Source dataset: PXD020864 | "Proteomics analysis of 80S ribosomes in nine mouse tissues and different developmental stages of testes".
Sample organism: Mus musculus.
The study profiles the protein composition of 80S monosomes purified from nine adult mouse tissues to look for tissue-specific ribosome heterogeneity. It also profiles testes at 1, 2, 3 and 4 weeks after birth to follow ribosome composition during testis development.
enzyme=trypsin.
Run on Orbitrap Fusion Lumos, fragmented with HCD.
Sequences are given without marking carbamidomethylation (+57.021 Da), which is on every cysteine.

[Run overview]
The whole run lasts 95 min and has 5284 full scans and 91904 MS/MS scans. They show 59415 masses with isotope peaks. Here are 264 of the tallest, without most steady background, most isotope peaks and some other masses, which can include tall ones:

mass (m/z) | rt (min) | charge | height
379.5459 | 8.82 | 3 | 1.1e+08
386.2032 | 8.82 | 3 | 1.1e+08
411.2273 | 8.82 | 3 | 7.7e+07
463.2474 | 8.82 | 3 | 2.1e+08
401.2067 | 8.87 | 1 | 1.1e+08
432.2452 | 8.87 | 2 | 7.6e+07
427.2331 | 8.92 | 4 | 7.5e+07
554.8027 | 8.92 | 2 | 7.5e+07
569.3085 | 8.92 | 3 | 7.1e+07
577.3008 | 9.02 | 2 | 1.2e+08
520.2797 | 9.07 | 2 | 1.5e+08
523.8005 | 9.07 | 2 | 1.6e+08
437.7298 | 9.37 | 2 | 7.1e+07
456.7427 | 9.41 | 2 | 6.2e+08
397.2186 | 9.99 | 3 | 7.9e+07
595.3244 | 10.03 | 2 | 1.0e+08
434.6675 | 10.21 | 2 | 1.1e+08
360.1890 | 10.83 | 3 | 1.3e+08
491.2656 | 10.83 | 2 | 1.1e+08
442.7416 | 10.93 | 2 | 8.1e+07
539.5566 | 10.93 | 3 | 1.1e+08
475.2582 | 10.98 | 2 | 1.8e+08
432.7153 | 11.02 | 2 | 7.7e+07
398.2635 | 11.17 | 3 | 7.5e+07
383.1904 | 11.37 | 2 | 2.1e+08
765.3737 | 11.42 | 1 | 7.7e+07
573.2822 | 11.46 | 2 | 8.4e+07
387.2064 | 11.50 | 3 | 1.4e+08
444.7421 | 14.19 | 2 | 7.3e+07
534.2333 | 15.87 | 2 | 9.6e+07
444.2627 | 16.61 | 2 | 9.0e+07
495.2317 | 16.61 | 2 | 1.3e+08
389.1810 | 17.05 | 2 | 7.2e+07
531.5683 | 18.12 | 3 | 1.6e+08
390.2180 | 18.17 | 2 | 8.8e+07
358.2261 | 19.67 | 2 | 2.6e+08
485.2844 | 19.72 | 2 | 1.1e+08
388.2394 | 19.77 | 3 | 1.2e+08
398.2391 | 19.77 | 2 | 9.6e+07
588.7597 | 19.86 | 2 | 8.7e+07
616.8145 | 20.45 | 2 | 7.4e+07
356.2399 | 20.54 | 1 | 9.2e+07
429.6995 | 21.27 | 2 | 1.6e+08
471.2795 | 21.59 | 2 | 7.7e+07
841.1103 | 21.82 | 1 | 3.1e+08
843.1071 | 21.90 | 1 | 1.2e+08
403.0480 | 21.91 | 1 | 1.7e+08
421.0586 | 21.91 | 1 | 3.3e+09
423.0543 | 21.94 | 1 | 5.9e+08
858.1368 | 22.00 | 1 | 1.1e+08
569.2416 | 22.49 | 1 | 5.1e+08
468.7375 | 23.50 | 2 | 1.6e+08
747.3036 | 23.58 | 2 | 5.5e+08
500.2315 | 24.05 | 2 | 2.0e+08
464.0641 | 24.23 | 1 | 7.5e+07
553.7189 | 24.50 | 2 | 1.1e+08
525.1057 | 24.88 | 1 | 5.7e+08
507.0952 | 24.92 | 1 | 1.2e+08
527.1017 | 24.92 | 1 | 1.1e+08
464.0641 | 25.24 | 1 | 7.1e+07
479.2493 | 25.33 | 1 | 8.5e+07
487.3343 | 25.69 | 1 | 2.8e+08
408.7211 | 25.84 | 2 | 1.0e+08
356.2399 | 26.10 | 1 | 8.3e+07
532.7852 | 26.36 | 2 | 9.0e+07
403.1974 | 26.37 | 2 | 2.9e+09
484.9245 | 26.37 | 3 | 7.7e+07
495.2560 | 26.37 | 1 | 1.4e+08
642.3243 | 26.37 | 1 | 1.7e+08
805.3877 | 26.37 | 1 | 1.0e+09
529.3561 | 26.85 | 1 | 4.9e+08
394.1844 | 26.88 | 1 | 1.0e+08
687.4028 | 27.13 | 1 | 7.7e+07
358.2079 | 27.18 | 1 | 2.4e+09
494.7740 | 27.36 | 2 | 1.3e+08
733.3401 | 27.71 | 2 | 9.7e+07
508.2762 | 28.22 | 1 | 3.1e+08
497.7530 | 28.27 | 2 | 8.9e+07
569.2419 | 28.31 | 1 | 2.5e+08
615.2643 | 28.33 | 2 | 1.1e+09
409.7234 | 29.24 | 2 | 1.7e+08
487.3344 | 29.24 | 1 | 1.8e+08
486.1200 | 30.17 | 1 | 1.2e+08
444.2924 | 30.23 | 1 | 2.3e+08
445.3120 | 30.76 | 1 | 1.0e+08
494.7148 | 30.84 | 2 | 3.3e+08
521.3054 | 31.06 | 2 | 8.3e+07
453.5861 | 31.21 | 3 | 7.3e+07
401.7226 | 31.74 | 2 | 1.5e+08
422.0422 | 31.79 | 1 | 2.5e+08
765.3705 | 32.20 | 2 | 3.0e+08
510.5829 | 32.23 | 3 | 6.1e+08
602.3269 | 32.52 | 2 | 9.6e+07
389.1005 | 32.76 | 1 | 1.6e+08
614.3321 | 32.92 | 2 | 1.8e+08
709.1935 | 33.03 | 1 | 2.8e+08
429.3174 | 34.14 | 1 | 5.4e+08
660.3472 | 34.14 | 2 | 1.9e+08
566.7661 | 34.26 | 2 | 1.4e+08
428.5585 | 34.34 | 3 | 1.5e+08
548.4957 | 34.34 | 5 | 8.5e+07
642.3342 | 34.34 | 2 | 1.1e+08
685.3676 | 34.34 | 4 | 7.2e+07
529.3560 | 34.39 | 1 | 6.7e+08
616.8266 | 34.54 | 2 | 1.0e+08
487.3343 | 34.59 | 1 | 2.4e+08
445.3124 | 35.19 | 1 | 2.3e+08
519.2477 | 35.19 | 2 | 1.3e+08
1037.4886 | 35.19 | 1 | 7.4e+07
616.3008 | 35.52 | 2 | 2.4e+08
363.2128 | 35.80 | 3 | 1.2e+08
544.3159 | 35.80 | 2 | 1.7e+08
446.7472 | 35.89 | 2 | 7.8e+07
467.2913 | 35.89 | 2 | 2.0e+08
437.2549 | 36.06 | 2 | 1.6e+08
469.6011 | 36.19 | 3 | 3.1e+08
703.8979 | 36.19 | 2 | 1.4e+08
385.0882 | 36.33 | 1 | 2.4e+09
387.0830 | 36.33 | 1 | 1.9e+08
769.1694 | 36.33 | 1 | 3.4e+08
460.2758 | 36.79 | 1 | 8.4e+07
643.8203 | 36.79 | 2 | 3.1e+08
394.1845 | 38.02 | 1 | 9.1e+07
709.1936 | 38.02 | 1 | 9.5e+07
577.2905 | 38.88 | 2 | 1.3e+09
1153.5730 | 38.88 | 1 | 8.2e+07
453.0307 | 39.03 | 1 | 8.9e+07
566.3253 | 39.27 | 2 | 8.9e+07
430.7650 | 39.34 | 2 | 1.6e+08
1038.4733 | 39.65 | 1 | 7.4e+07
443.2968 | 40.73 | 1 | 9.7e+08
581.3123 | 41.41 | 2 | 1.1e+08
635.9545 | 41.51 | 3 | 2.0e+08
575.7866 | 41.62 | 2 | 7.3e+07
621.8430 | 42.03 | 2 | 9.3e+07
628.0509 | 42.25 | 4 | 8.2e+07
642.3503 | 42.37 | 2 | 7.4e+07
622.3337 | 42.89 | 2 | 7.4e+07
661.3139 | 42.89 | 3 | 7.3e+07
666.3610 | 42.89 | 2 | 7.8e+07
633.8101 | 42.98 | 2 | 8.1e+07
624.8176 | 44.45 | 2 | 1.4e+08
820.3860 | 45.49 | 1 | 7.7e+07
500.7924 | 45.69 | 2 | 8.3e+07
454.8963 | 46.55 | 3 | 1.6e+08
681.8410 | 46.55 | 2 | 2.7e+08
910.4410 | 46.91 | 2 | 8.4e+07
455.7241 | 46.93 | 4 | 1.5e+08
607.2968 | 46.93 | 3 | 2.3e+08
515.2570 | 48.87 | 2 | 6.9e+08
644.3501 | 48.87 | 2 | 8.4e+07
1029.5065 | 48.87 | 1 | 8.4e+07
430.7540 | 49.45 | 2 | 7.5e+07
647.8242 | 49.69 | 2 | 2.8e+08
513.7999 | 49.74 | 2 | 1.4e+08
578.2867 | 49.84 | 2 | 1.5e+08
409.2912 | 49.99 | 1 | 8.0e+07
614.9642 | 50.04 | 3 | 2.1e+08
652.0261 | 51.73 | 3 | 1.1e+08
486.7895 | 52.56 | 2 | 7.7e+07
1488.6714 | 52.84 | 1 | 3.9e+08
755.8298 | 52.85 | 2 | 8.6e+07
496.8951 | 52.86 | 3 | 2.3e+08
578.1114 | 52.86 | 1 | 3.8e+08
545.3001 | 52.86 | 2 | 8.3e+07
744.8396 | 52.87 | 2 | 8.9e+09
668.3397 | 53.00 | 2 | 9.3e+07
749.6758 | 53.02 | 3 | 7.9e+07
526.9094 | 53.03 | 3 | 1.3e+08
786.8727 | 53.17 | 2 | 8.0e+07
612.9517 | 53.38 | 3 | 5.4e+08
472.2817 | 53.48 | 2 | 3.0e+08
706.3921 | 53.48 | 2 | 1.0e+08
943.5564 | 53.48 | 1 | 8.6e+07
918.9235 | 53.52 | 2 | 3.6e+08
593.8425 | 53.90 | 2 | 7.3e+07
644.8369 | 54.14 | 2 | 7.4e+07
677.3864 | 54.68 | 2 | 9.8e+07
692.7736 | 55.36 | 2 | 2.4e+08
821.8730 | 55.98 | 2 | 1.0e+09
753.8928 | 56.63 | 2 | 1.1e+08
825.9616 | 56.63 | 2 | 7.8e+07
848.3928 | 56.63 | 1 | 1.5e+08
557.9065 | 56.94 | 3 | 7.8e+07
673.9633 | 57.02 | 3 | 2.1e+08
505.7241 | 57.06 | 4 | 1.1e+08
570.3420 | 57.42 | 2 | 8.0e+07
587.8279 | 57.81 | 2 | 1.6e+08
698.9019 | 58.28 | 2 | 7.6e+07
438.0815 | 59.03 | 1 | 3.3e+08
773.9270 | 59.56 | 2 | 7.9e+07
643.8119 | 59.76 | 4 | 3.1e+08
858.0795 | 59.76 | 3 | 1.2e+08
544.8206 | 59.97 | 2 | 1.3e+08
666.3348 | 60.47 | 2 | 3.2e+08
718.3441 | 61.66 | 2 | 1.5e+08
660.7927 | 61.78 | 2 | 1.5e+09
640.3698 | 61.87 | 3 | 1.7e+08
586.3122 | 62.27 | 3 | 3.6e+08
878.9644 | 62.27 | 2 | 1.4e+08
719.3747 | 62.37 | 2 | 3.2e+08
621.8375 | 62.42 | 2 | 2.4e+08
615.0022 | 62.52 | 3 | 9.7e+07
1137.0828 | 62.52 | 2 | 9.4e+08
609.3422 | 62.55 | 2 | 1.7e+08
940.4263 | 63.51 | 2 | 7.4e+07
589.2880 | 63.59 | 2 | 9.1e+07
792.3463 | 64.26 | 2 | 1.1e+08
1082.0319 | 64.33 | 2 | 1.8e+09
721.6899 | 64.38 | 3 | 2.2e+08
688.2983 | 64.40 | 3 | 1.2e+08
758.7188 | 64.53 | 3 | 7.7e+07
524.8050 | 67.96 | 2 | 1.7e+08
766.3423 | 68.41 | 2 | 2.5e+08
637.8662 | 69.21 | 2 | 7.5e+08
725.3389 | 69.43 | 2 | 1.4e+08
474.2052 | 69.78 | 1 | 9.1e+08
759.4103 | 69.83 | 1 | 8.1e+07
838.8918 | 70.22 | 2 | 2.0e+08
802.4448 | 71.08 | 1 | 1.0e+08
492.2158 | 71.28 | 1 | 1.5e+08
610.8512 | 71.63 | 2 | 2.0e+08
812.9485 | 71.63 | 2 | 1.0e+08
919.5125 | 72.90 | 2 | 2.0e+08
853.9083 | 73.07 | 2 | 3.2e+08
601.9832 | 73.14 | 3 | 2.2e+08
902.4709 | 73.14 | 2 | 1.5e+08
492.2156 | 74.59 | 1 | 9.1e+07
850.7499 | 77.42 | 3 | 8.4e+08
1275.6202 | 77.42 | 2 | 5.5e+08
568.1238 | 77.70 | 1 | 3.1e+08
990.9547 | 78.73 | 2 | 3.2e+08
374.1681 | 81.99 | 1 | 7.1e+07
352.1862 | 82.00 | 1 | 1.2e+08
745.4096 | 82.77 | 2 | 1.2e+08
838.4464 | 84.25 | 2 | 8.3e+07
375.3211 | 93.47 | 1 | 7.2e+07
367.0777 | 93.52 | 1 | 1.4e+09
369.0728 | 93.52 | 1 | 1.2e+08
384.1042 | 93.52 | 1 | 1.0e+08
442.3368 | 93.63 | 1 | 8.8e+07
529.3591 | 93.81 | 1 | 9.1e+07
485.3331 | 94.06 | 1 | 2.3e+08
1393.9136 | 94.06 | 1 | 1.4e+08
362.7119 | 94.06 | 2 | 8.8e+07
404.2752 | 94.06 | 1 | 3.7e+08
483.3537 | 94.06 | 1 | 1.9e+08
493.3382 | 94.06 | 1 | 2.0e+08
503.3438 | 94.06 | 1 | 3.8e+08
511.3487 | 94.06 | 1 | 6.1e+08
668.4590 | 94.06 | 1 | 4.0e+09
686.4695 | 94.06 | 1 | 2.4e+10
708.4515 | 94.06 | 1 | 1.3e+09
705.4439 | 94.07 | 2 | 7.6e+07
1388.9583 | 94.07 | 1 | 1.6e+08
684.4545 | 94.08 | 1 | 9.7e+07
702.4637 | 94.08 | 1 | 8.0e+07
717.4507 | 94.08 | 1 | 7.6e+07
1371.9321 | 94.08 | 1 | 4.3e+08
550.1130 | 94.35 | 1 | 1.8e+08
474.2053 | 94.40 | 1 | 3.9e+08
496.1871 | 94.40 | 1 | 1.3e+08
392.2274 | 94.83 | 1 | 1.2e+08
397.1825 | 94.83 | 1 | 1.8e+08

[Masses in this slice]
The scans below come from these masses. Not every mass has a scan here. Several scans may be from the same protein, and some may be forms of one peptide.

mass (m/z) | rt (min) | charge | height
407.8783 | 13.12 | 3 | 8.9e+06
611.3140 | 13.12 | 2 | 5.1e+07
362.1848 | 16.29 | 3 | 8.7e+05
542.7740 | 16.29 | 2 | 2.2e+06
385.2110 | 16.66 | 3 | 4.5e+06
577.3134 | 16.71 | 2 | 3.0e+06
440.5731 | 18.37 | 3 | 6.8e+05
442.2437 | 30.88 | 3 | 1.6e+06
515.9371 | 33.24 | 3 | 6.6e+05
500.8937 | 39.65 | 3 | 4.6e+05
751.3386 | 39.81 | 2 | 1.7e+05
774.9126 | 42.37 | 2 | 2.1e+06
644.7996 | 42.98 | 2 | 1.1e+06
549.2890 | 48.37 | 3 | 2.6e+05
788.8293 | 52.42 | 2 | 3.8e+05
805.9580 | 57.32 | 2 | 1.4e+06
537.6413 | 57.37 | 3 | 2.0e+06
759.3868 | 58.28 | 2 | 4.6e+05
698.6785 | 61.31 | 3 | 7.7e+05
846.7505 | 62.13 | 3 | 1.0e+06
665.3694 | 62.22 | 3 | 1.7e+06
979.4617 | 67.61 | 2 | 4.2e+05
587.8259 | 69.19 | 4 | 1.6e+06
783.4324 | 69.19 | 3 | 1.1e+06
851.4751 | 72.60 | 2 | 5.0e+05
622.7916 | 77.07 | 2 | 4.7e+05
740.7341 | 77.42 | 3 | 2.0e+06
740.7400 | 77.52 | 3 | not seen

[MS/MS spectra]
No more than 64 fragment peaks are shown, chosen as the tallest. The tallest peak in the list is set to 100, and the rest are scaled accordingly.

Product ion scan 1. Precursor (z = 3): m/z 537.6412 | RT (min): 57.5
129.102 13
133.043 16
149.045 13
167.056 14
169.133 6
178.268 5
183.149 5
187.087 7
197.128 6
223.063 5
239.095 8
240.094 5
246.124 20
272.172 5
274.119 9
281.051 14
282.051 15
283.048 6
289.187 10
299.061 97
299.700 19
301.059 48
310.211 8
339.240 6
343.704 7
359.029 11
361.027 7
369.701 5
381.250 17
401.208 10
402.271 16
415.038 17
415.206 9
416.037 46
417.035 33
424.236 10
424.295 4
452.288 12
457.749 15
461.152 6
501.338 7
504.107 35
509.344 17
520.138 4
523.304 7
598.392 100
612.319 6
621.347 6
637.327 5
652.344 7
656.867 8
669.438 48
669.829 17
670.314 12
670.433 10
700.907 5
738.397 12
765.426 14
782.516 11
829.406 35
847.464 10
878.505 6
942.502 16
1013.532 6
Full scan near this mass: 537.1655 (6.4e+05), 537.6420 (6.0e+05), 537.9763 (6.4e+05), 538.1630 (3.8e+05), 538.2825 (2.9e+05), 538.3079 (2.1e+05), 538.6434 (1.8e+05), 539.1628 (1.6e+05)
Annotated peaks: 598.392 [y6], 669.438 [y7], 829.406 [b7], 299.700 [y6++], 509.344 [b5], 381.250 [int(PIGL)], 942.502 [b8], 133.043 [imm(C(cam))], 402.271 [y4], 129.102 [y1-H2O], 452.288 [int(PVLAA)], 782.516 [y8], 289.187 [y3], 415.206 [b7++], 310.211 [int(PVL)], 652.344 [b6-NH3], 501.338 [y5], 1013.532 [b9], 339.240 [b3]
Top hit: KPIGLCCIAPVLAAK (99%)
Protein: Glutamine amidotransferase-like class 1 domain-containing protein 3, mitochondrial (Gatd3, Q9D172)

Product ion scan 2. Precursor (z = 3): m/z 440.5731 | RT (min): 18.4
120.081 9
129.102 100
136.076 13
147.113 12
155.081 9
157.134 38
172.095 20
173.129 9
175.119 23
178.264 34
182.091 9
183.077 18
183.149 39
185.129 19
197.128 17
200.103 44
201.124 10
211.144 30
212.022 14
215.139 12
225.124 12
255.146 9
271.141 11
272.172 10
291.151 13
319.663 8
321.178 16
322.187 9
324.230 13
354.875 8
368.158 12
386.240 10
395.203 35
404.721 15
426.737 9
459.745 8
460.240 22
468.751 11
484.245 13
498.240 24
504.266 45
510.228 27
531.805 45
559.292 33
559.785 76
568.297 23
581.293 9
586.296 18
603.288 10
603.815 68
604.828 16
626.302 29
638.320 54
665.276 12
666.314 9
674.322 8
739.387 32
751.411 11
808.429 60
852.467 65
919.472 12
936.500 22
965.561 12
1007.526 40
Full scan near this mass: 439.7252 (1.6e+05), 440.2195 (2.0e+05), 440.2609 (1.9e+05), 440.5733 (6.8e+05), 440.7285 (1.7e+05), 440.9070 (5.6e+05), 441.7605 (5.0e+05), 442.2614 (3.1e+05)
Annotated peaks: 559.785 [y10-NH3++], 603.815 [y11++], 808.429 [y7], 638.320 [y5], 504.266 [y9++], 200.103 [int(AQ)], 1007.526 [y9], 157.134 [a2], 395.203 [y3], 559.292 [y10-H2O++], 510.228 [y4], 175.119 [y1], 568.297 [y10++], 936.500 [y8], 460.240 [y8-NH3++], 185.129 [b2], 404.721 [y7++], 136.076 [imm(Y)], 919.472 [y8-NH3], 751.411 [y6], 468.751 [y8++], 271.141 [int(AQA)], 319.663 [y5++], 459.745 [y8-H2O++]
Top hit: IAQAQGLKDGYR (99%)
Protein: Adenosine 5'-monophosphoramidase HINT2 (Hint2, Q9D0S9)
Probably co-isolated: MKPILLQGHER (3+), giving 498.240 [y4], 626.302 [y5], 739.387 [y6], 852.467 [y7]

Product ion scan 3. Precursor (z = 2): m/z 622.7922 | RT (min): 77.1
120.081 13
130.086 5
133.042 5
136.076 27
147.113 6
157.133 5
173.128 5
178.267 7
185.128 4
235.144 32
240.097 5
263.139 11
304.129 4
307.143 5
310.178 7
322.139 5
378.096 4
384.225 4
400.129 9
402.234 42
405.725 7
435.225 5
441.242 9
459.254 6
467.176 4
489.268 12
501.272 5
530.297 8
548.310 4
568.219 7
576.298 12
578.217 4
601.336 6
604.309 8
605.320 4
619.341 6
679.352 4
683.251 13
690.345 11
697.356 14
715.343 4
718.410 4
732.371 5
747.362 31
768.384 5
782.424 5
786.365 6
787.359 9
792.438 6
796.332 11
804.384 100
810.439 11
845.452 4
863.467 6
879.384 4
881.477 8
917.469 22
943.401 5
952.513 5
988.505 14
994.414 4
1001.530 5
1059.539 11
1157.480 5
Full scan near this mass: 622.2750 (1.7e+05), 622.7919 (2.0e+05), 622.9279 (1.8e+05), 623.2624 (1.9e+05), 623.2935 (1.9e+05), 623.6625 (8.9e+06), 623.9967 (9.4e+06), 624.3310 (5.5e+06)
Annotated peaks: 136.076 [imm(Y)], 120.081 [imm(F)], 400.129 [b3], 604.309 [y4], 310.178 [y2], 147.113 [y1], 133.042 [imm(C(cam))], 732.371 [y5], 240.097 [b2], 130.086 [y1-NH3], 715.343 [y5-NH3], 845.452 [y6]
Top hit: (pyro)-QQCLQFFYK (90%)
Protein: Meprin A subunit alpha (Mep1a, P28825)

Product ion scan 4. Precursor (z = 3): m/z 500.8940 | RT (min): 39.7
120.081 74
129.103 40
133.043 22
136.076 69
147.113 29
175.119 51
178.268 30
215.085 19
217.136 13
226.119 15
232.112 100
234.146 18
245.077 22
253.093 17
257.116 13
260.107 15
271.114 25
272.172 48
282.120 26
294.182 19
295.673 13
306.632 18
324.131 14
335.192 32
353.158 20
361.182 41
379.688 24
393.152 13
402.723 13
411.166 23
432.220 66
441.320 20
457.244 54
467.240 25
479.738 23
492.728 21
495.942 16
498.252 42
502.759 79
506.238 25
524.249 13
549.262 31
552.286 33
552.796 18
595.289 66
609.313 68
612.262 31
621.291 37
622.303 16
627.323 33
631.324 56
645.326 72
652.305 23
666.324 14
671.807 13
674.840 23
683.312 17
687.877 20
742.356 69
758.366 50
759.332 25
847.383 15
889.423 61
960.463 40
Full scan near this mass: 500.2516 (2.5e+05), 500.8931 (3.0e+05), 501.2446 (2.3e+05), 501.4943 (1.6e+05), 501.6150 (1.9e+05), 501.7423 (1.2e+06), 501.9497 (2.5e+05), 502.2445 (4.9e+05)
Annotated peaks: 232.112 [a2], 120.081 [imm(F)], 136.076 [imm(Y)], 742.356 [y6], 432.220 [y4], 595.289 [y5], 889.423 [y7], 175.119 [y1], 361.182 [y3], 960.463 [y8], 621.291 [y11++], 612.262 [b6], 549.262 [y9++], 282.120 [int(SGH)], 271.114 [b5++], 759.332 [b7], 133.043 [a1], 353.158 [int(SGHA)], 306.632 [b6++], 260.107 [b2]
Top hit: CVSGHAFFYAGER (99%)
Protein: Meprin A subunit alpha (Mep1a, P28825)

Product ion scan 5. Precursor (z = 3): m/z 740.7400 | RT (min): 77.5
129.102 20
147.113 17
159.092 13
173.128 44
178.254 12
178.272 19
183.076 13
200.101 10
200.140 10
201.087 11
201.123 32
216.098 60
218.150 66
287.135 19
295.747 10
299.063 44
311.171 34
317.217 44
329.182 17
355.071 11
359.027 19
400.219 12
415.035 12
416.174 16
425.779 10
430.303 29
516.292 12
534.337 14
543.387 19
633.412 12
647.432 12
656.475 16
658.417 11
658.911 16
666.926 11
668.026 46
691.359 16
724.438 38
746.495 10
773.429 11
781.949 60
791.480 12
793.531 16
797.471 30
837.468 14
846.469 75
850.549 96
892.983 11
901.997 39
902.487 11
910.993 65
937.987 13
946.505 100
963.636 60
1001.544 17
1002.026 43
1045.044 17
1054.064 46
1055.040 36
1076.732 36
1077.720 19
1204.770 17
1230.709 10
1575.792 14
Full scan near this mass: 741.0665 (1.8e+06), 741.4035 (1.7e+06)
Annotated peaks: 946.505 [y17++], 850.549 [y8], 846.469 [y15++], 218.150 [y2], 910.993 [y16++], 781.949 [y14++], 216.098 [int(SQ)], 963.636 [y9], 1054.064 [y19++], 317.217 [y3], 173.128 [a2], 1002.026 [b18++], 724.438 [y13++], 311.171 [b3-H2O], 201.123 [b2], 430.303 [y4], 129.102 [y1-H2O], 287.135 [int(SQA)], 543.387 [y5], 147.113 [y1], 1204.770 [y11], 329.182 [b3], 1001.544 [y18-H2O++], 1045.044 [y19-H2O++], 656.475 [y6], 793.531 [y7], 837.468 [y15-H2O++], 183.076 [int(AE-H2O)], 400.219 [b4], 902.487 [y16-NH3++], 666.926 [y12++], 773.429 [y14-NH3++], 201.087 [int(AE)], 425.779 [y8++], 200.101 [int(QA)], 200.140 [y2-H2O]
Top hit: ISQAEEDDQQLLGHLLLVAK (90%)
Protein: Adenosine 5'-monophosphoramidase HINT2 (Hint2, Q9D0S9)

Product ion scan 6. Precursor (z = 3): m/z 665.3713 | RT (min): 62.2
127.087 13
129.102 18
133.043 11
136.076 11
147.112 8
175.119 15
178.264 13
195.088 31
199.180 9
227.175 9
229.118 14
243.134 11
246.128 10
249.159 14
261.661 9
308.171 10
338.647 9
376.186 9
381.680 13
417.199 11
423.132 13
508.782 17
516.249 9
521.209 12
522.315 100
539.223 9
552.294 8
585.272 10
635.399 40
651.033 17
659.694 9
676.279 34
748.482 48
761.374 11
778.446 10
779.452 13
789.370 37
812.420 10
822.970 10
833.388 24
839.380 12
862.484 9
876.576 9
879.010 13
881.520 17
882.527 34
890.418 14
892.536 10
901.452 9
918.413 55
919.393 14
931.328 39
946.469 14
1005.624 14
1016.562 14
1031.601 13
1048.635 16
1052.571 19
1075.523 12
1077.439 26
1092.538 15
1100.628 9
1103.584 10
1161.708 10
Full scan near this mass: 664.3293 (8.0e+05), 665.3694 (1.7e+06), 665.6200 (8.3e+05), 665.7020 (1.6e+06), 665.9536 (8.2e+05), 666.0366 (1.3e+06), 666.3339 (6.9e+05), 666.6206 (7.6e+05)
Annotated peaks: 522.315 [y4], 748.482 [y6], 635.399 [y5], 195.088 [b2], 833.388 [b8], 1048.635 [y8], 175.119 [y1], 946.469 [b9], 779.452 [y13++], 381.680 [b7++], 1031.601 [y8-NH3], 1075.523 [b10], 417.199 [b8++], 1161.708 [y9], 308.171 [b3], 261.661 [y4++], 659.694 [p-NH3+++]
Top hit: GHLENNPALEK(carb)LLPHIR (85%)
Protein: Large ribosomal subunit protein uL10 (Rplp0, P14869)

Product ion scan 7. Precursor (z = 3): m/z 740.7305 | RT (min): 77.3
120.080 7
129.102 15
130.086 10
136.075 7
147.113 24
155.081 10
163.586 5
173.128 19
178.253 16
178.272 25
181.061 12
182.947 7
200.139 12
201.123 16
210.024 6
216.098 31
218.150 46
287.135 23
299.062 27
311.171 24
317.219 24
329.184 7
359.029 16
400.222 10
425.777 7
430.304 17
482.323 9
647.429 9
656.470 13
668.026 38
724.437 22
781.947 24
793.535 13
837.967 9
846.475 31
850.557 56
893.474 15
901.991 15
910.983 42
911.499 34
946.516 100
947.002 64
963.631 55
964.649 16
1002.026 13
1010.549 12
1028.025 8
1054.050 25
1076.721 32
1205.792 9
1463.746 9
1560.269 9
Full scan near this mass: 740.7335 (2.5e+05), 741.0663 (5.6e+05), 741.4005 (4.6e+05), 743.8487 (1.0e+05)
Same precursor as scan 5 and at about the same time. Recurring here: scan 5's y8++, y9, y13++, y14++, y15++, y16++, y17++ and y19++.
Annotated peaks: 946.516 [y17++], 850.557 [y8], 963.631 [y9], 218.150 [y2], 910.983 [y16++], 1076.721 [y10], 216.098 [int(SQ)], 846.475 [y15++], 1054.050 [y19++], 311.171 [b3-H2O], 147.113 [y1], 317.219 [y3], 781.947 [y14++], 287.135 [int(SQA)], 724.437 [y13++], 173.128 [a2], 430.304 [y4], 201.123 [b2], 129.102 [y1-H2O], 901.991 [y16-H2O++], 1002.026 [b18++], 656.470 [y6], 793.535 [y7], 1010.549 [y18++], 200.139 [y2-H2O], 400.222 [b4], 130.086 [y1-NH3], 837.967 [y15-NH3++], 482.323 [y9++], 425.777 [y8++], 329.184 [b3]
Top hit: ISQAEEDDQQLLGHLLLVAK (99%)
Protein: Adenosine 5'-monophosphoramidase HINT2 (Hint2, Q9D0S9)

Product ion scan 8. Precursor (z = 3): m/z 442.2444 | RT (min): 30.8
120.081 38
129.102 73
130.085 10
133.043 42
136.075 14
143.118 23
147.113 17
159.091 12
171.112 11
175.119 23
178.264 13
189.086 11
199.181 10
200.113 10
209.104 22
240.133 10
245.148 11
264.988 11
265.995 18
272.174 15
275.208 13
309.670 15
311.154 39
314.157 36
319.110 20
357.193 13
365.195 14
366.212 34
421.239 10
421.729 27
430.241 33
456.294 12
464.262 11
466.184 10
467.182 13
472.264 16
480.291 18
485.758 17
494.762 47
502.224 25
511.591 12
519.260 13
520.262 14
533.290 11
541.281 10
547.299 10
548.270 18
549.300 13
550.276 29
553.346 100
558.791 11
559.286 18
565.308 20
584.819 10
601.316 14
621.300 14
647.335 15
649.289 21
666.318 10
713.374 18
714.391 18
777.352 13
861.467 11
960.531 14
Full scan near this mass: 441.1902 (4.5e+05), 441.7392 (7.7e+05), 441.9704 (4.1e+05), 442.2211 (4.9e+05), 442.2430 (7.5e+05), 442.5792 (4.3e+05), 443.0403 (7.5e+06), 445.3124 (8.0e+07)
Annotated peaks: 129.102 [a1], 565.308 [b5], 147.113 [y1], 647.335 [y5], 365.195 [b3], 960.531 [y8], 275.208 [y2], 549.300 [y9++], 861.467 [y7], 464.262 [b4], 533.290 [y4], 130.085 [y1-NH3], 584.819 [y10++], 547.299 [b5-H2O]
Top hit: (carb)-IAHVTLNEEKK (85%)
Protein: Meprin A subunit alpha (Mep1a, P28825)

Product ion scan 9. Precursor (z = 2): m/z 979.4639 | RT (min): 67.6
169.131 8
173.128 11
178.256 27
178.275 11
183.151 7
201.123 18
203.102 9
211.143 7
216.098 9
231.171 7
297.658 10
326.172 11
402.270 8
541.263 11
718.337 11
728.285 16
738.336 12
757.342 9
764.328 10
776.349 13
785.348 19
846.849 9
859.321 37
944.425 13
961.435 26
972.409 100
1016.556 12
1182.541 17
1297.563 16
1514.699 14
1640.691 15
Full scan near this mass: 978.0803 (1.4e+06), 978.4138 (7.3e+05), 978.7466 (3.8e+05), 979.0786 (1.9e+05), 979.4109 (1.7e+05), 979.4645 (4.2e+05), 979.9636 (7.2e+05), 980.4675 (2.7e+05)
Annotated peaks: 972.409 [b9], 859.321 [b8], 785.348 [b15++], 201.123 [int(SL)], 1182.541 [b11], 728.285 [b7], 1297.563 [b12], 1640.691 [b16], 776.349 [b15-H2O++], 173.128 [int(SL-CO)], 541.263 [int(PLDSQ)], 326.172 [int(PLD)], 216.098 [int(SQ)], 203.102 [a2], 231.171 [y2], 211.143 [int(LP)]
Top hit: TEDSSAHMLPLDSQGASLV (90%)
Protein: Protein phosphatase 1 regulatory subunit 1A (Ppp1r1a, Q9ERT9)

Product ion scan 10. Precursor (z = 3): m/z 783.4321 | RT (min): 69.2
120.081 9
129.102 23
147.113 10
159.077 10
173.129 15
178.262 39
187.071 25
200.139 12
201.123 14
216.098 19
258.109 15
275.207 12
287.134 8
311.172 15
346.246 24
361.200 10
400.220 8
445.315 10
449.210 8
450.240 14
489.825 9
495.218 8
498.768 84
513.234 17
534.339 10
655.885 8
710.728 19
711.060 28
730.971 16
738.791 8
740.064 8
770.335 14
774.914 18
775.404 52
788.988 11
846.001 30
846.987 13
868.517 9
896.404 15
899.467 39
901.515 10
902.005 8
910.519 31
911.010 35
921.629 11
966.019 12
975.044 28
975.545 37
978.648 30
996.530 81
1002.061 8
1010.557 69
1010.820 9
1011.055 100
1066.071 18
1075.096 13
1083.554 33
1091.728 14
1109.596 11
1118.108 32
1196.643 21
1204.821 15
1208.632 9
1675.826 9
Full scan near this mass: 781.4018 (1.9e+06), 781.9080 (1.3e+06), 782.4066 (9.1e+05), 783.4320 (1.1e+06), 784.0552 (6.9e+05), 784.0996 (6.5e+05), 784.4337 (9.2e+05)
Relative to scan 5, this peptide measures about 128.08 Da heavier. Recurring here: scan 5's b2, b4 and y1. Moved by the same mass, divided by the ion's charge: scan 5's y8 to 978.648 (y9 here), y8++ to 489.825 (y9++ here), y9 to 1091.728 (y10 here), y12++ to 730.971 (y13++ here), y14++ to 846.001 (y15++ here).
Annotated peaks: 1011.055 [y18++ iso1], 1010.557 [y18++], 975.545 [y17++ iso1], 1118.108 [y20++], 910.519 [y16++], 978.648 [y9], 846.001 [y15++], 975.044 [y17++], 346.246 [y3], 129.102 [y1-H2O], 1066.071 [y19-NH3++], 730.971 [y13++], 311.172 [b3-H2O], 173.129 [a2], 1204.821 [y11], 201.123 [b2], 1091.728 [y10], 275.207 [y2], 1109.596 [y20-NH3++], 921.629 [y8], 147.113 [y1], 445.315 [y4], 901.515 [y16-H2O++], 489.825 [y9++], 287.134 [int(SQA)], 400.220 [b4], 1002.061 [y18-NH3++], 902.005 [y16-NH3++]
Top hit: ISQAEEDDQQLLGHLLLVAKK (99%)
Protein: Adenosine 5'-monophosphoramidase HINT2 (Hint2, Q9D0S9)
Probably co-isolated: DAAPASQEPSQALSPPAGLAEWR (3+), giving 187.071 [b2], 258.109 [b3], 361.200 [y2], 513.234 [b6], 770.335 [b8], 996.530 [y9], 1083.554 [y10], 1196.643 [y11]

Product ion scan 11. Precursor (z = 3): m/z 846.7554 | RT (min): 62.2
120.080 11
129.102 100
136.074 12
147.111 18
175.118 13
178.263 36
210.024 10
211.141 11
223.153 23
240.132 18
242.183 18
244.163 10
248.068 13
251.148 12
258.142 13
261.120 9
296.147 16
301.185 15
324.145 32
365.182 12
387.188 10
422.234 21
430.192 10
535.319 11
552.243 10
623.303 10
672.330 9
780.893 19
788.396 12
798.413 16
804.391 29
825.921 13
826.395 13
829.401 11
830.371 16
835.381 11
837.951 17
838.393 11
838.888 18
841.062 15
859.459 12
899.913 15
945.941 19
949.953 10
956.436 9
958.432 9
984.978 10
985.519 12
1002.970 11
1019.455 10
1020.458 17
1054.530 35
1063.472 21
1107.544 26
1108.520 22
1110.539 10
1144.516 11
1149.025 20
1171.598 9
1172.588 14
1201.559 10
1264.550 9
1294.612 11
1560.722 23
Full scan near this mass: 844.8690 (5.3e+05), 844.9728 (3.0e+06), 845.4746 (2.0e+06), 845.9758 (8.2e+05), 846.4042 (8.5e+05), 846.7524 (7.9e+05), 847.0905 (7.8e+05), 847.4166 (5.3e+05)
Annotated peaks: 129.102 [y1-H2O], 1560.722 [y13], 422.234 [y3], 1149.025 [y19++], 242.183 [b2], 147.111 [y1], 841.062 [p-NH3+++], 258.142 [y2-NH3], 985.519 [y8], 136.074 [imm(Y)], 535.319 [y4], 120.080 [imm(F)], 1171.598 [y10]
Top hit: LKSCVDFKPYEGESSYIIFQK (90%)
Protein: Meprin A subunit alpha (Mep1a, P28825)

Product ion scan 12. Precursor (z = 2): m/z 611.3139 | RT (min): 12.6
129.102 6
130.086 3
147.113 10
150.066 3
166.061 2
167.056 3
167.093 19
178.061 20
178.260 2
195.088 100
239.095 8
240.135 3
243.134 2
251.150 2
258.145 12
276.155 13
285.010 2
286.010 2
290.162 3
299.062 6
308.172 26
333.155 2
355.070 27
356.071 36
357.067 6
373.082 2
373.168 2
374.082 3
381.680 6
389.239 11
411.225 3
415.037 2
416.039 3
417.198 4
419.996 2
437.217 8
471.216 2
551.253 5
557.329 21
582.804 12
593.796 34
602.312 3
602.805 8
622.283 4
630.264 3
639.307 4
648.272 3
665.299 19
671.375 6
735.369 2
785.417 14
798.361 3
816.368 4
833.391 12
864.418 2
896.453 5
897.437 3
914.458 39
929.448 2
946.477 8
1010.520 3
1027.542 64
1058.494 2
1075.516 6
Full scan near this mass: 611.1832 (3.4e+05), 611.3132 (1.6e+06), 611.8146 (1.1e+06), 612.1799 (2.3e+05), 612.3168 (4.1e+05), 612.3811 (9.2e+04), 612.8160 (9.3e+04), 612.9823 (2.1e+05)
Against scan 6, this peptide measures about 772.48 Da lighter. Shared peaks include scan 6's b2, b3, b7++, b8, b8++, b9 and b10. Moved by the same mass: scan 6's y8 to 276.155 (y2 here), y9 to 389.239 (y3 here).
Annotated peaks: 195.088 [b2], 1027.542 [y9], 914.458 [y8], 308.172 [b3], 557.329 [y5], 167.093 [a2], 665.299 [b6], 785.417 [y7], 276.155 [y2], 833.391 [b8], 258.145 [y2-H2O], 582.804 [y10++], 389.239 [y3], 147.113 [y1], 946.477 [b9], 602.805 [p-NH3++], 437.217 [b4], 1075.516 [b10], 671.375 [y6], 381.680 [b7++], 129.102 [y1-H2O], 551.253 [b5], 896.453 [y8-H2O], 417.198 [b8++], 816.368 [b8-NH3], 290.162 [b3-H2O], 130.086 [y1-NH3], 602.312 [p-H2O++], 411.225 [int(PALE)], 897.437 [y8-NH3], 648.272 [b6-NH3], 1010.520 [y9-NH3], 243.134 [int(LE)], 929.448 [b9-NH3], 333.155 [b6++], 1058.494 [b10-NH3], 471.216 [int(LENN)], 251.150 [int(HL)], 373.168 [b7-NH3++]
Top hit: GHLENNPALEK (99%)
Protein: Large ribosomal subunit protein uL10 (Rplp0, P14869)

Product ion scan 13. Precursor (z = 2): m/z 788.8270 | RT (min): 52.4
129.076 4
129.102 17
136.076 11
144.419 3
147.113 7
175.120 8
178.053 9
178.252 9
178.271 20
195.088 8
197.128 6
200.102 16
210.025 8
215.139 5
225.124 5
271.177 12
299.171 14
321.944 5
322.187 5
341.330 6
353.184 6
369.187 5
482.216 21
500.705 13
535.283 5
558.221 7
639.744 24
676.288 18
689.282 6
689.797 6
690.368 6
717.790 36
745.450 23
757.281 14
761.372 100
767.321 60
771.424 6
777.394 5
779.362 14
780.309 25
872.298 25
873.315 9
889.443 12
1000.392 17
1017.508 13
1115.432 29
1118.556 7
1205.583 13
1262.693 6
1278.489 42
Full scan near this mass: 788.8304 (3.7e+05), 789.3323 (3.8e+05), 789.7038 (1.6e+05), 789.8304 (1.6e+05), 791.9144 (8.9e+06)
Annotated peaks: 1278.489 [y9], 717.790 [y11++], 1115.432 [y8], 780.309 [p-NH3++], 872.298 [y6], 639.744 [y9++], 482.216 [y3], 1000.392 [y7], 200.102 [b2], 299.171 [b3], 757.281 [y5], 500.705 [y7++], 271.177 [a3], 136.076 [imm(Y)], 175.120 [y1], 558.221 [y8++], 689.282 [y10++], 353.184 [b6++], 322.187 [y2]
Top hit: (carb)-VGVYDKDCDCFR (85%)
Protein: Meprin A subunit alpha (Mep1a, P28825)

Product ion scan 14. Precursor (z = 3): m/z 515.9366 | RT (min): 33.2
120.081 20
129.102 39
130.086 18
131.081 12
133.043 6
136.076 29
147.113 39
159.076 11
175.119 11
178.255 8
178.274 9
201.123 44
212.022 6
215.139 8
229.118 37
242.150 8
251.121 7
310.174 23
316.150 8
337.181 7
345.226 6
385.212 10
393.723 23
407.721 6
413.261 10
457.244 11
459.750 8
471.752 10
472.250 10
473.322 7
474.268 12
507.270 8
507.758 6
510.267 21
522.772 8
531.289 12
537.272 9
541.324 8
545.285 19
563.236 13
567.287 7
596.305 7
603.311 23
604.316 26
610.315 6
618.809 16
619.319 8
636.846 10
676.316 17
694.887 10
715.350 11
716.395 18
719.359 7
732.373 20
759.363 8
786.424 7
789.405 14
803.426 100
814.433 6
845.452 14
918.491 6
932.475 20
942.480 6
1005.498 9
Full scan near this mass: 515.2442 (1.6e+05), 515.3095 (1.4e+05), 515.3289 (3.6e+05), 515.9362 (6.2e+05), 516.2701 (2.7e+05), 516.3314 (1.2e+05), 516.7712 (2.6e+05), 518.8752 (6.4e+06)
Compared with scan 3, the neutral mass is about 301.22 Da heavier. Shared peaks include that scan's y1, y2, y4, y5 and y6. Moved by the same mass: that scan's b2 to 541.324 (b4 here).
Annotated peaks: 129.102 [y1-H2O], 147.113 [y1], 136.076 [imm(Y)], 604.316 [y4], 310.174 [y2], 510.267 [p-NH3+++], 732.373 [y5], 120.081 [imm(F)], 545.285 [b8++], 130.086 [y1-NH3], 618.809 [b9++], 845.452 [y6], 715.350 [y5-NH3], 457.244 [y3], 413.261 [b3], 472.250 [b7++ iso1], 471.752 [b7++], 1005.498 [y7], 541.324 [b4], 567.287 [y8++], 610.315 [b9-NH3++], 407.721 [b6++], 133.043 [imm(C(cam))], 942.480 [b7], 814.433 [b6]
Top hit: RKQQCLQFFYK (99%)
Protein: Meprin A subunit alpha (Mep1a, P28825)

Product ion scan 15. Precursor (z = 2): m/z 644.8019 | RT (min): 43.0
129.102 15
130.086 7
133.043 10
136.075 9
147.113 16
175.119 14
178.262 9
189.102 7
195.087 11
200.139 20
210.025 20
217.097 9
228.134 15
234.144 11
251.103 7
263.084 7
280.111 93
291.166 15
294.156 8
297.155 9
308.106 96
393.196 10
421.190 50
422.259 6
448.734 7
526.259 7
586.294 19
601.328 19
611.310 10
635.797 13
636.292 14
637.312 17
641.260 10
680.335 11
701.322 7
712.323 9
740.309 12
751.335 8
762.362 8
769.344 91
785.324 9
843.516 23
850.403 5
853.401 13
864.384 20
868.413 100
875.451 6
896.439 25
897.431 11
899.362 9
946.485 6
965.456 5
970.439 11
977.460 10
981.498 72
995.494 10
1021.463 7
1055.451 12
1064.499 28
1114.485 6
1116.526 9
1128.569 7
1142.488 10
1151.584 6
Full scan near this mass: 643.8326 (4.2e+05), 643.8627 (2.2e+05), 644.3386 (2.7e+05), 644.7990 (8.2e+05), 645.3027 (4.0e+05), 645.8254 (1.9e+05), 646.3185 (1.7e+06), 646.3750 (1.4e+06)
Annotated peaks: 868.413 [y9], 308.106 [b2], 280.111 [a2], 769.344 [y8], 981.498 [y10], 421.190 [b3], 147.113 [y1], 228.134 [int(VGA)], 291.166 [y3], 129.102 [y1-H2O], 636.292 [p-NH3++], 635.797 [p-H2O++], 1055.451 [b10], 234.144 [y2], 393.196 [a3], 133.043 [a1], 1142.488 [b11], 785.324 [b7], 899.362 [b8], 712.323 [y7], 751.335 [y8-H2O], 130.086 [y1-NH3], 1128.569 [y11], 850.403 [y9-H2O]
Top hit: CFIVGADNVGSK and a sodium ion in place of a proton (+21.982 Da), position not fixed by the fragments (90%)
Protein: Large ribosomal subunit protein uL10 (Rplp0, P14869)

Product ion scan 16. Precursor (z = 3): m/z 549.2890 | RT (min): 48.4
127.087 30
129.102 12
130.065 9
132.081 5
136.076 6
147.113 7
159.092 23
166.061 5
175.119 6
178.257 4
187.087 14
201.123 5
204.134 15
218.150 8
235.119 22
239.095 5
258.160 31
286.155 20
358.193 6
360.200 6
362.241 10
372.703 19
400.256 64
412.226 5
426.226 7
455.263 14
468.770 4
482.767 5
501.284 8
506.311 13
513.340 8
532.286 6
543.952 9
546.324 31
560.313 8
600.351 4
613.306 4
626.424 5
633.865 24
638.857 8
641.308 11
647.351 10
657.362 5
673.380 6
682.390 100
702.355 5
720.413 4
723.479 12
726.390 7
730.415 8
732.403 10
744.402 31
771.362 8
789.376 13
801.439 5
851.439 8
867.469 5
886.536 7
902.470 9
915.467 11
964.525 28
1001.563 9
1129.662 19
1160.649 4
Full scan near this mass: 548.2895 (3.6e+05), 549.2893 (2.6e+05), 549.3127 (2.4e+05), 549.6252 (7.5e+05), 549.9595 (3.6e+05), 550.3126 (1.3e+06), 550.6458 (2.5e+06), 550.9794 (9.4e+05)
Annotated peaks: 744.402 [y7], 286.155 [y2-NH3], 372.703 [y7++], 789.376 [b7], 647.351 [y6], 902.470 [b8], 771.362 [b7-H2O], 560.313 [y5], 726.390 [y7-H2O], 360.200 [y3], 175.119 [y1], 702.355 [b6]
Top hit: KAMLEESLPSSLGQR (99%)
Protein: Meprin A subunit alpha (Mep1a, P28825)

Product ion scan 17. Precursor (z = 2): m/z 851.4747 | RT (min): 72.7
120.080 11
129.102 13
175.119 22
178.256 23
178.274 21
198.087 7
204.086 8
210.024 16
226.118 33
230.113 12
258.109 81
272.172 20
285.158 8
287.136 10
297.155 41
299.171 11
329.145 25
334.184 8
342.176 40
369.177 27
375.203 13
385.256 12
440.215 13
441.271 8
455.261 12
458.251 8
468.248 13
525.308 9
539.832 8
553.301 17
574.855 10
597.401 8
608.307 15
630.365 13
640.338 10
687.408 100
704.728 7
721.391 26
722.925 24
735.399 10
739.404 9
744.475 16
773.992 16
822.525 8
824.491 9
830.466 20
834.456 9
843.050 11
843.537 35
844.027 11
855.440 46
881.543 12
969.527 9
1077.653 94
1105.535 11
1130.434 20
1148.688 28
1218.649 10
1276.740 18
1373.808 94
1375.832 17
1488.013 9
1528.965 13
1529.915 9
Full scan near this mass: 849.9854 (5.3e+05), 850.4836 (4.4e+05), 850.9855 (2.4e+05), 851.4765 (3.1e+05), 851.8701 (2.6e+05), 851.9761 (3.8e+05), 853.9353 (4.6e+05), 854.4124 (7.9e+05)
Annotated peaks: 687.408 [y12++], 1077.653 [y9], 1373.808 [y12], 258.109 [b2], 297.155 [int(APQ)], 226.118 [int(PQ)], 1148.688 [y10], 329.145 [b3], 722.925 [y13++], 175.119 [y1], 272.172 [y2], 1276.740 [y11], 744.475 [y6], 630.365 [y11-NH3++], 230.113 [a2], 385.256 [y3], 881.543 [y7], 120.080 [imm(F)], 1105.535 [b10], 574.855 [y10++], 597.401 [y5], 441.271 [y7++]
Top hit: (carb)-DVAPQAPVHFLVIPR (80%)
Protein: Adenosine 5'-monophosphoramidase HINT2 (Hint2, Q9D0S9), if the peptide is right

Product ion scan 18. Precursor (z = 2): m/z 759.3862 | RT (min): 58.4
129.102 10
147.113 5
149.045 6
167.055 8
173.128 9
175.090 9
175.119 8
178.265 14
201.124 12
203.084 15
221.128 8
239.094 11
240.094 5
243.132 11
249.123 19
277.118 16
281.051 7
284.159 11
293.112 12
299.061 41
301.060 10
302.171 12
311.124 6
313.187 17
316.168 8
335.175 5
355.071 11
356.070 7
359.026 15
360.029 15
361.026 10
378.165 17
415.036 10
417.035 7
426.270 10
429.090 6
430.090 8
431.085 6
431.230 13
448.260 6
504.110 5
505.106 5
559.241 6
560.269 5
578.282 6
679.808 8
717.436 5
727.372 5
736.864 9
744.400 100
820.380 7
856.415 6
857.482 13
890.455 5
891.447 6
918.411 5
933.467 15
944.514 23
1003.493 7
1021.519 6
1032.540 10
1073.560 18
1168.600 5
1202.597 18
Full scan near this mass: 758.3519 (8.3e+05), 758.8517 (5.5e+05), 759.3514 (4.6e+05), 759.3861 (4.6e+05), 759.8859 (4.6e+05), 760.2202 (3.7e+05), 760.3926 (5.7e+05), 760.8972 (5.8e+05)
Annotated peaks: 744.400 [y7], 944.514 [y9], 1073.560 [y10], 1202.597 [y11], 203.084 [b2], 857.482 [y8], 175.090 [a2], 175.119 [y1], 316.168 [b3], 727.372 [y7-NH3]
Top hit: AMLEESLPSSLGQR (99%)
Protein: Meprin A subunit alpha (Mep1a, P28825)

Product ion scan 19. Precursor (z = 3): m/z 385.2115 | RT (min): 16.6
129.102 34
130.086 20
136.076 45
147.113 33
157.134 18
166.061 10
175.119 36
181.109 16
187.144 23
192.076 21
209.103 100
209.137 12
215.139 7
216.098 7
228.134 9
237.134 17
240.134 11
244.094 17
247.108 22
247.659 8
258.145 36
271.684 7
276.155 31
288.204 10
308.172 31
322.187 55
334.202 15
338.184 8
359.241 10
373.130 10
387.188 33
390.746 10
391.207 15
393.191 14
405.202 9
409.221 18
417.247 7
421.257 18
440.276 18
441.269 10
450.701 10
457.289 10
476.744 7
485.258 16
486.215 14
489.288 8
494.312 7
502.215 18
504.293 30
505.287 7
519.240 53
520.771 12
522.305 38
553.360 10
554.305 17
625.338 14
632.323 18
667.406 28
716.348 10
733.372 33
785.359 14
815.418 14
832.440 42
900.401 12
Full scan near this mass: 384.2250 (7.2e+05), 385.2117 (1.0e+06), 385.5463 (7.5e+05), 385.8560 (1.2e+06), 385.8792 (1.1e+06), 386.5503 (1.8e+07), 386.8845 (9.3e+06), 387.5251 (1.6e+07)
Annotated peaks: 209.103 [int(AH)], 322.187 [b3], 519.240 [y4], 832.440 [y7], 522.305 [b5], 258.145 [y2-H2O], 129.102 [y1-H2O], 733.372 [y6], 387.188 [y3-H2O], 147.113 [y1], 276.155 [y2], 308.172 [int(AHV)], 504.293 [b5-H2O], 187.144 [int(TL-CO)], 130.086 [y1-NH3], 632.323 [y5], 409.221 [int(AHVT)], 502.215 [y4-NH3], 421.257 [b4], 157.134 [a2], 237.134 [int(HV)], 244.094 [int(NE)], 485.258 [y8++], 181.109 [int(AH-CO)], 486.215 [int(LNEE)], 815.418 [y7-NH3], 520.771 [y9++], 716.348 [y6-NH3], 228.134 [int(LN)], 405.202 [y3], 338.184 [int(HVT)], 216.098 [int(NE-CO)], 476.744 [y8-NH3++], 215.139 [int(TL)]
Top hit: IAHVTLNEEK (99%)
Protein: Meprin A subunit alpha (Mep1a, P28825)

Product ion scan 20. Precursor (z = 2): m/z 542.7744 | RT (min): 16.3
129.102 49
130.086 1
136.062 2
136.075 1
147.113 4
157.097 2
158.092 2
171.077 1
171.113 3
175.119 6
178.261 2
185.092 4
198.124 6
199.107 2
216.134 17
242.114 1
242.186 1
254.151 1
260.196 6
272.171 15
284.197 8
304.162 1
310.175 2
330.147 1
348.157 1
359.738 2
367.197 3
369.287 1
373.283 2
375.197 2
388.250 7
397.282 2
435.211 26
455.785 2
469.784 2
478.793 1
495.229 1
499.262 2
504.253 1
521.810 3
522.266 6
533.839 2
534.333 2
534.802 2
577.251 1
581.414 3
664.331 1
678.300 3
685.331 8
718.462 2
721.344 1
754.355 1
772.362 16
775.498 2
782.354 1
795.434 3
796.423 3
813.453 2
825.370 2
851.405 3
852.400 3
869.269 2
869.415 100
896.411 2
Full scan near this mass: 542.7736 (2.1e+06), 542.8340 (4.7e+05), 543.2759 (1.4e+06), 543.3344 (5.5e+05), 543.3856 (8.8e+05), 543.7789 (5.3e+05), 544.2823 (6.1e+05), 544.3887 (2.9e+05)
Annotated peaks: 869.415 [y7], 435.211 [y7++], 216.134 [b2], 772.362 [y6], 685.331 [y5], 522.266 [y4], 198.124 [b2-H2O], 175.119 [y1], 185.092 [int(PS)], 851.405 [y7-H2O], 375.197 [y3], 157.097 [int(PS-CO)], 199.107 [b2-NH3], 499.262 [y8++], 158.092 [y1-NH3], 348.157 [int(PSY)], 136.075 [imm(Y)], 330.147 [int(PSY-H2O)], 304.162 [y2], 504.253 [y4-H2O], 754.355 [y6-H2O]
Top hit: SKPSYFAER (99%)
Protein: Annexin A4 (Anxa4, P97429)

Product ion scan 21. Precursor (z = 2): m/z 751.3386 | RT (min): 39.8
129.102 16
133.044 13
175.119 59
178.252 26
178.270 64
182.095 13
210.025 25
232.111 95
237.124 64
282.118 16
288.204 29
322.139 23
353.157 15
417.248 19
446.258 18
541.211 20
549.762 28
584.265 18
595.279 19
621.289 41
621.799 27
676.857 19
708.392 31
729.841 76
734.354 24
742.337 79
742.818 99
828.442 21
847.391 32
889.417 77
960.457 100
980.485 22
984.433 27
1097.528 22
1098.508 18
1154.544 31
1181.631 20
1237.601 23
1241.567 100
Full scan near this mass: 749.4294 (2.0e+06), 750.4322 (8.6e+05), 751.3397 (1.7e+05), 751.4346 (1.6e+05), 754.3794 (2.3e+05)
Annotated peaks: 1241.567 [y11], 960.457 [y8], 232.111 [a2], 889.417 [y7], 175.119 [y1], 621.289 [y11++], 1154.544 [y10], 1097.528 [y9], 541.211 [b5], 595.279 [y5], 282.118 [int(SGH)], 353.157 [int(SGHA)], 133.044 [a1]
Top hit: CVSGHAFFYAGER via the M+1 peak (99%)
Protein: Meprin A subunit alpha (Mep1a, P28825)

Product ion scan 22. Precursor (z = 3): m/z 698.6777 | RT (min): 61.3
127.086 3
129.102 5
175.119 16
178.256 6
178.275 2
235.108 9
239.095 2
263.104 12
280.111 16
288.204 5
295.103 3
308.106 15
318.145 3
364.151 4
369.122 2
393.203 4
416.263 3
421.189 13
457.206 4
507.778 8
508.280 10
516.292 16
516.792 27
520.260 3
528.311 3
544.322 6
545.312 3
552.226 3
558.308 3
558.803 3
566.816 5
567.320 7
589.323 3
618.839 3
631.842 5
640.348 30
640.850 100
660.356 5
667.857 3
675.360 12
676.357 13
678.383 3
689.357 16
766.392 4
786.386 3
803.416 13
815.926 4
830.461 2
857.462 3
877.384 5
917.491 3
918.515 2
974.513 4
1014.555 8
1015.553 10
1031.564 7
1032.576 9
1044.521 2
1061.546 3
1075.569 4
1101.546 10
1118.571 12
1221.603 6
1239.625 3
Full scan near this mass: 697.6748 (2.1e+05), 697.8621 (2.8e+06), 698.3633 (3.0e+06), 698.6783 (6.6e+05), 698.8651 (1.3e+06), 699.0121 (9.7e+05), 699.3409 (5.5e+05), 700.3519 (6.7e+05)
Annotated peaks: 175.119 [y1], 280.111 [a2], 308.106 [b2], 421.189 [b3], 803.416 [y6], 1118.571 [y9], 675.360 [y5], 1101.546 [y9-NH3], 544.322 [y4], 877.384 [b8], 288.204 [y2], 974.513 [y7], 416.263 [y3], 786.386 [y6-NH3], 1061.546 [y8], 520.260 [b4], 1044.521 [y8-NH3]
Top hit: CFIVGADNVGSK(carb)QMQQIR (90%)
Protein: Large ribosomal subunit protein uL10 (Rplp0, P14869)

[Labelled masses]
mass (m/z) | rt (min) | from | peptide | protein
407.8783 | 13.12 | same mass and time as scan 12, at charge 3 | GHLENNPALEK | Rplp0
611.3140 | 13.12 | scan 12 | GHLENNPALEK | Rplp0
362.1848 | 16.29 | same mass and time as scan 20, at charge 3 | SKPSYFAER | Anxa4
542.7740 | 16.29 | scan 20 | SKPSYFAER | Anxa4
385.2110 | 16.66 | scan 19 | IAHVTLNEEK | Mep1a
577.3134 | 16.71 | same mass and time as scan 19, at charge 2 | IAHVTLNEEK | Mep1a
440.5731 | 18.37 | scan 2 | IAQAQGLKDGYR | Hint2
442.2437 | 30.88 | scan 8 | (carb)-IAHVTLNEEKK | Mep1a
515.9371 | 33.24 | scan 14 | RKQQCLQFFYK | Mep1a
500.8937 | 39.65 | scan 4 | CVSGHAFFYAGER | Mep1a
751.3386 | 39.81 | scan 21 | CVSGHAFFYAGER via the M+1 peak | Mep1a
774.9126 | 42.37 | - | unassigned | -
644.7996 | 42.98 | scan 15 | CFIVGADNVGSK with a sodium ion in place of a proton (+21.982 Da); the site is not settled | Rplp0
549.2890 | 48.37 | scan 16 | KAMLEESLPSSLGQR | Mep1a
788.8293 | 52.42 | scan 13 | (carb)-VGVYDKDCDCFR | Mep1a
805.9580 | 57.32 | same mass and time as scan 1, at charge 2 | KPIGLCCIAPVLAAK | Gatd3
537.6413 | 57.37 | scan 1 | KPIGLCCIAPVLAAK | Gatd3
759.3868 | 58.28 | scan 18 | AMLEESLPSSLGQR | Mep1a
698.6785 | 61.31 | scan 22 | CFIVGADNVGSK(carb)QMQQIR | Rplp0
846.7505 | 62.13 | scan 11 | LKSCVDFKPYEGESSYIIFQK | Mep1a
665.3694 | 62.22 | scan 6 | GHLENNPALEK(carb)LLPHIR | Rplp0
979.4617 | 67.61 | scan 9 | TEDSSAHMLPLDSQGASLV | Ppp1r1a
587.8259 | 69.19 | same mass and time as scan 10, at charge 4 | ISQAEEDDQQLLGHLLLVAKK | Hint2
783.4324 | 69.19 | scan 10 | ISQAEEDDQQLLGHLLLVAKK | Hint2
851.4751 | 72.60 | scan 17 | (carb)-DVAPQAPVHFLVIPR (uncertain) | Hint2, if the peptide is right
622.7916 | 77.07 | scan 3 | (pyro)-QQCLQFFYK | Mep1a
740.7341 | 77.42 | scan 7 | ISQAEEDDQQLLGHLLLVAK | Hint2
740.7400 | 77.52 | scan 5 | ISQAEEDDQQLLGHLLLVAK | Hint2

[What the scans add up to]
- Scans 2, 5, 7 and 10: 3 peptides of Adenosine 5'-monophosphoramidase HINT2 (Hint2, Q9D0S9). These scans cover residues 100-132 of its 163 residues. Scan 17 may belong here too.
- Scans 3, 4, 8, 11, 13, 14, 16, 18, 19 and 21: 9 peptides of Meprin A subunit alpha (Mep1a, P28825). These scans cover residues 103-123, 338-348, 389-399, 551-562, 633-647 and 697-709 of its 747 residues.
- Scans 6, 12, 15 and 22: 4 peptides of Large ribosomal subunit protein uL10 (Rplp0, P14869). These scans cover residues 27-44 and 67-83 of its 317 residues.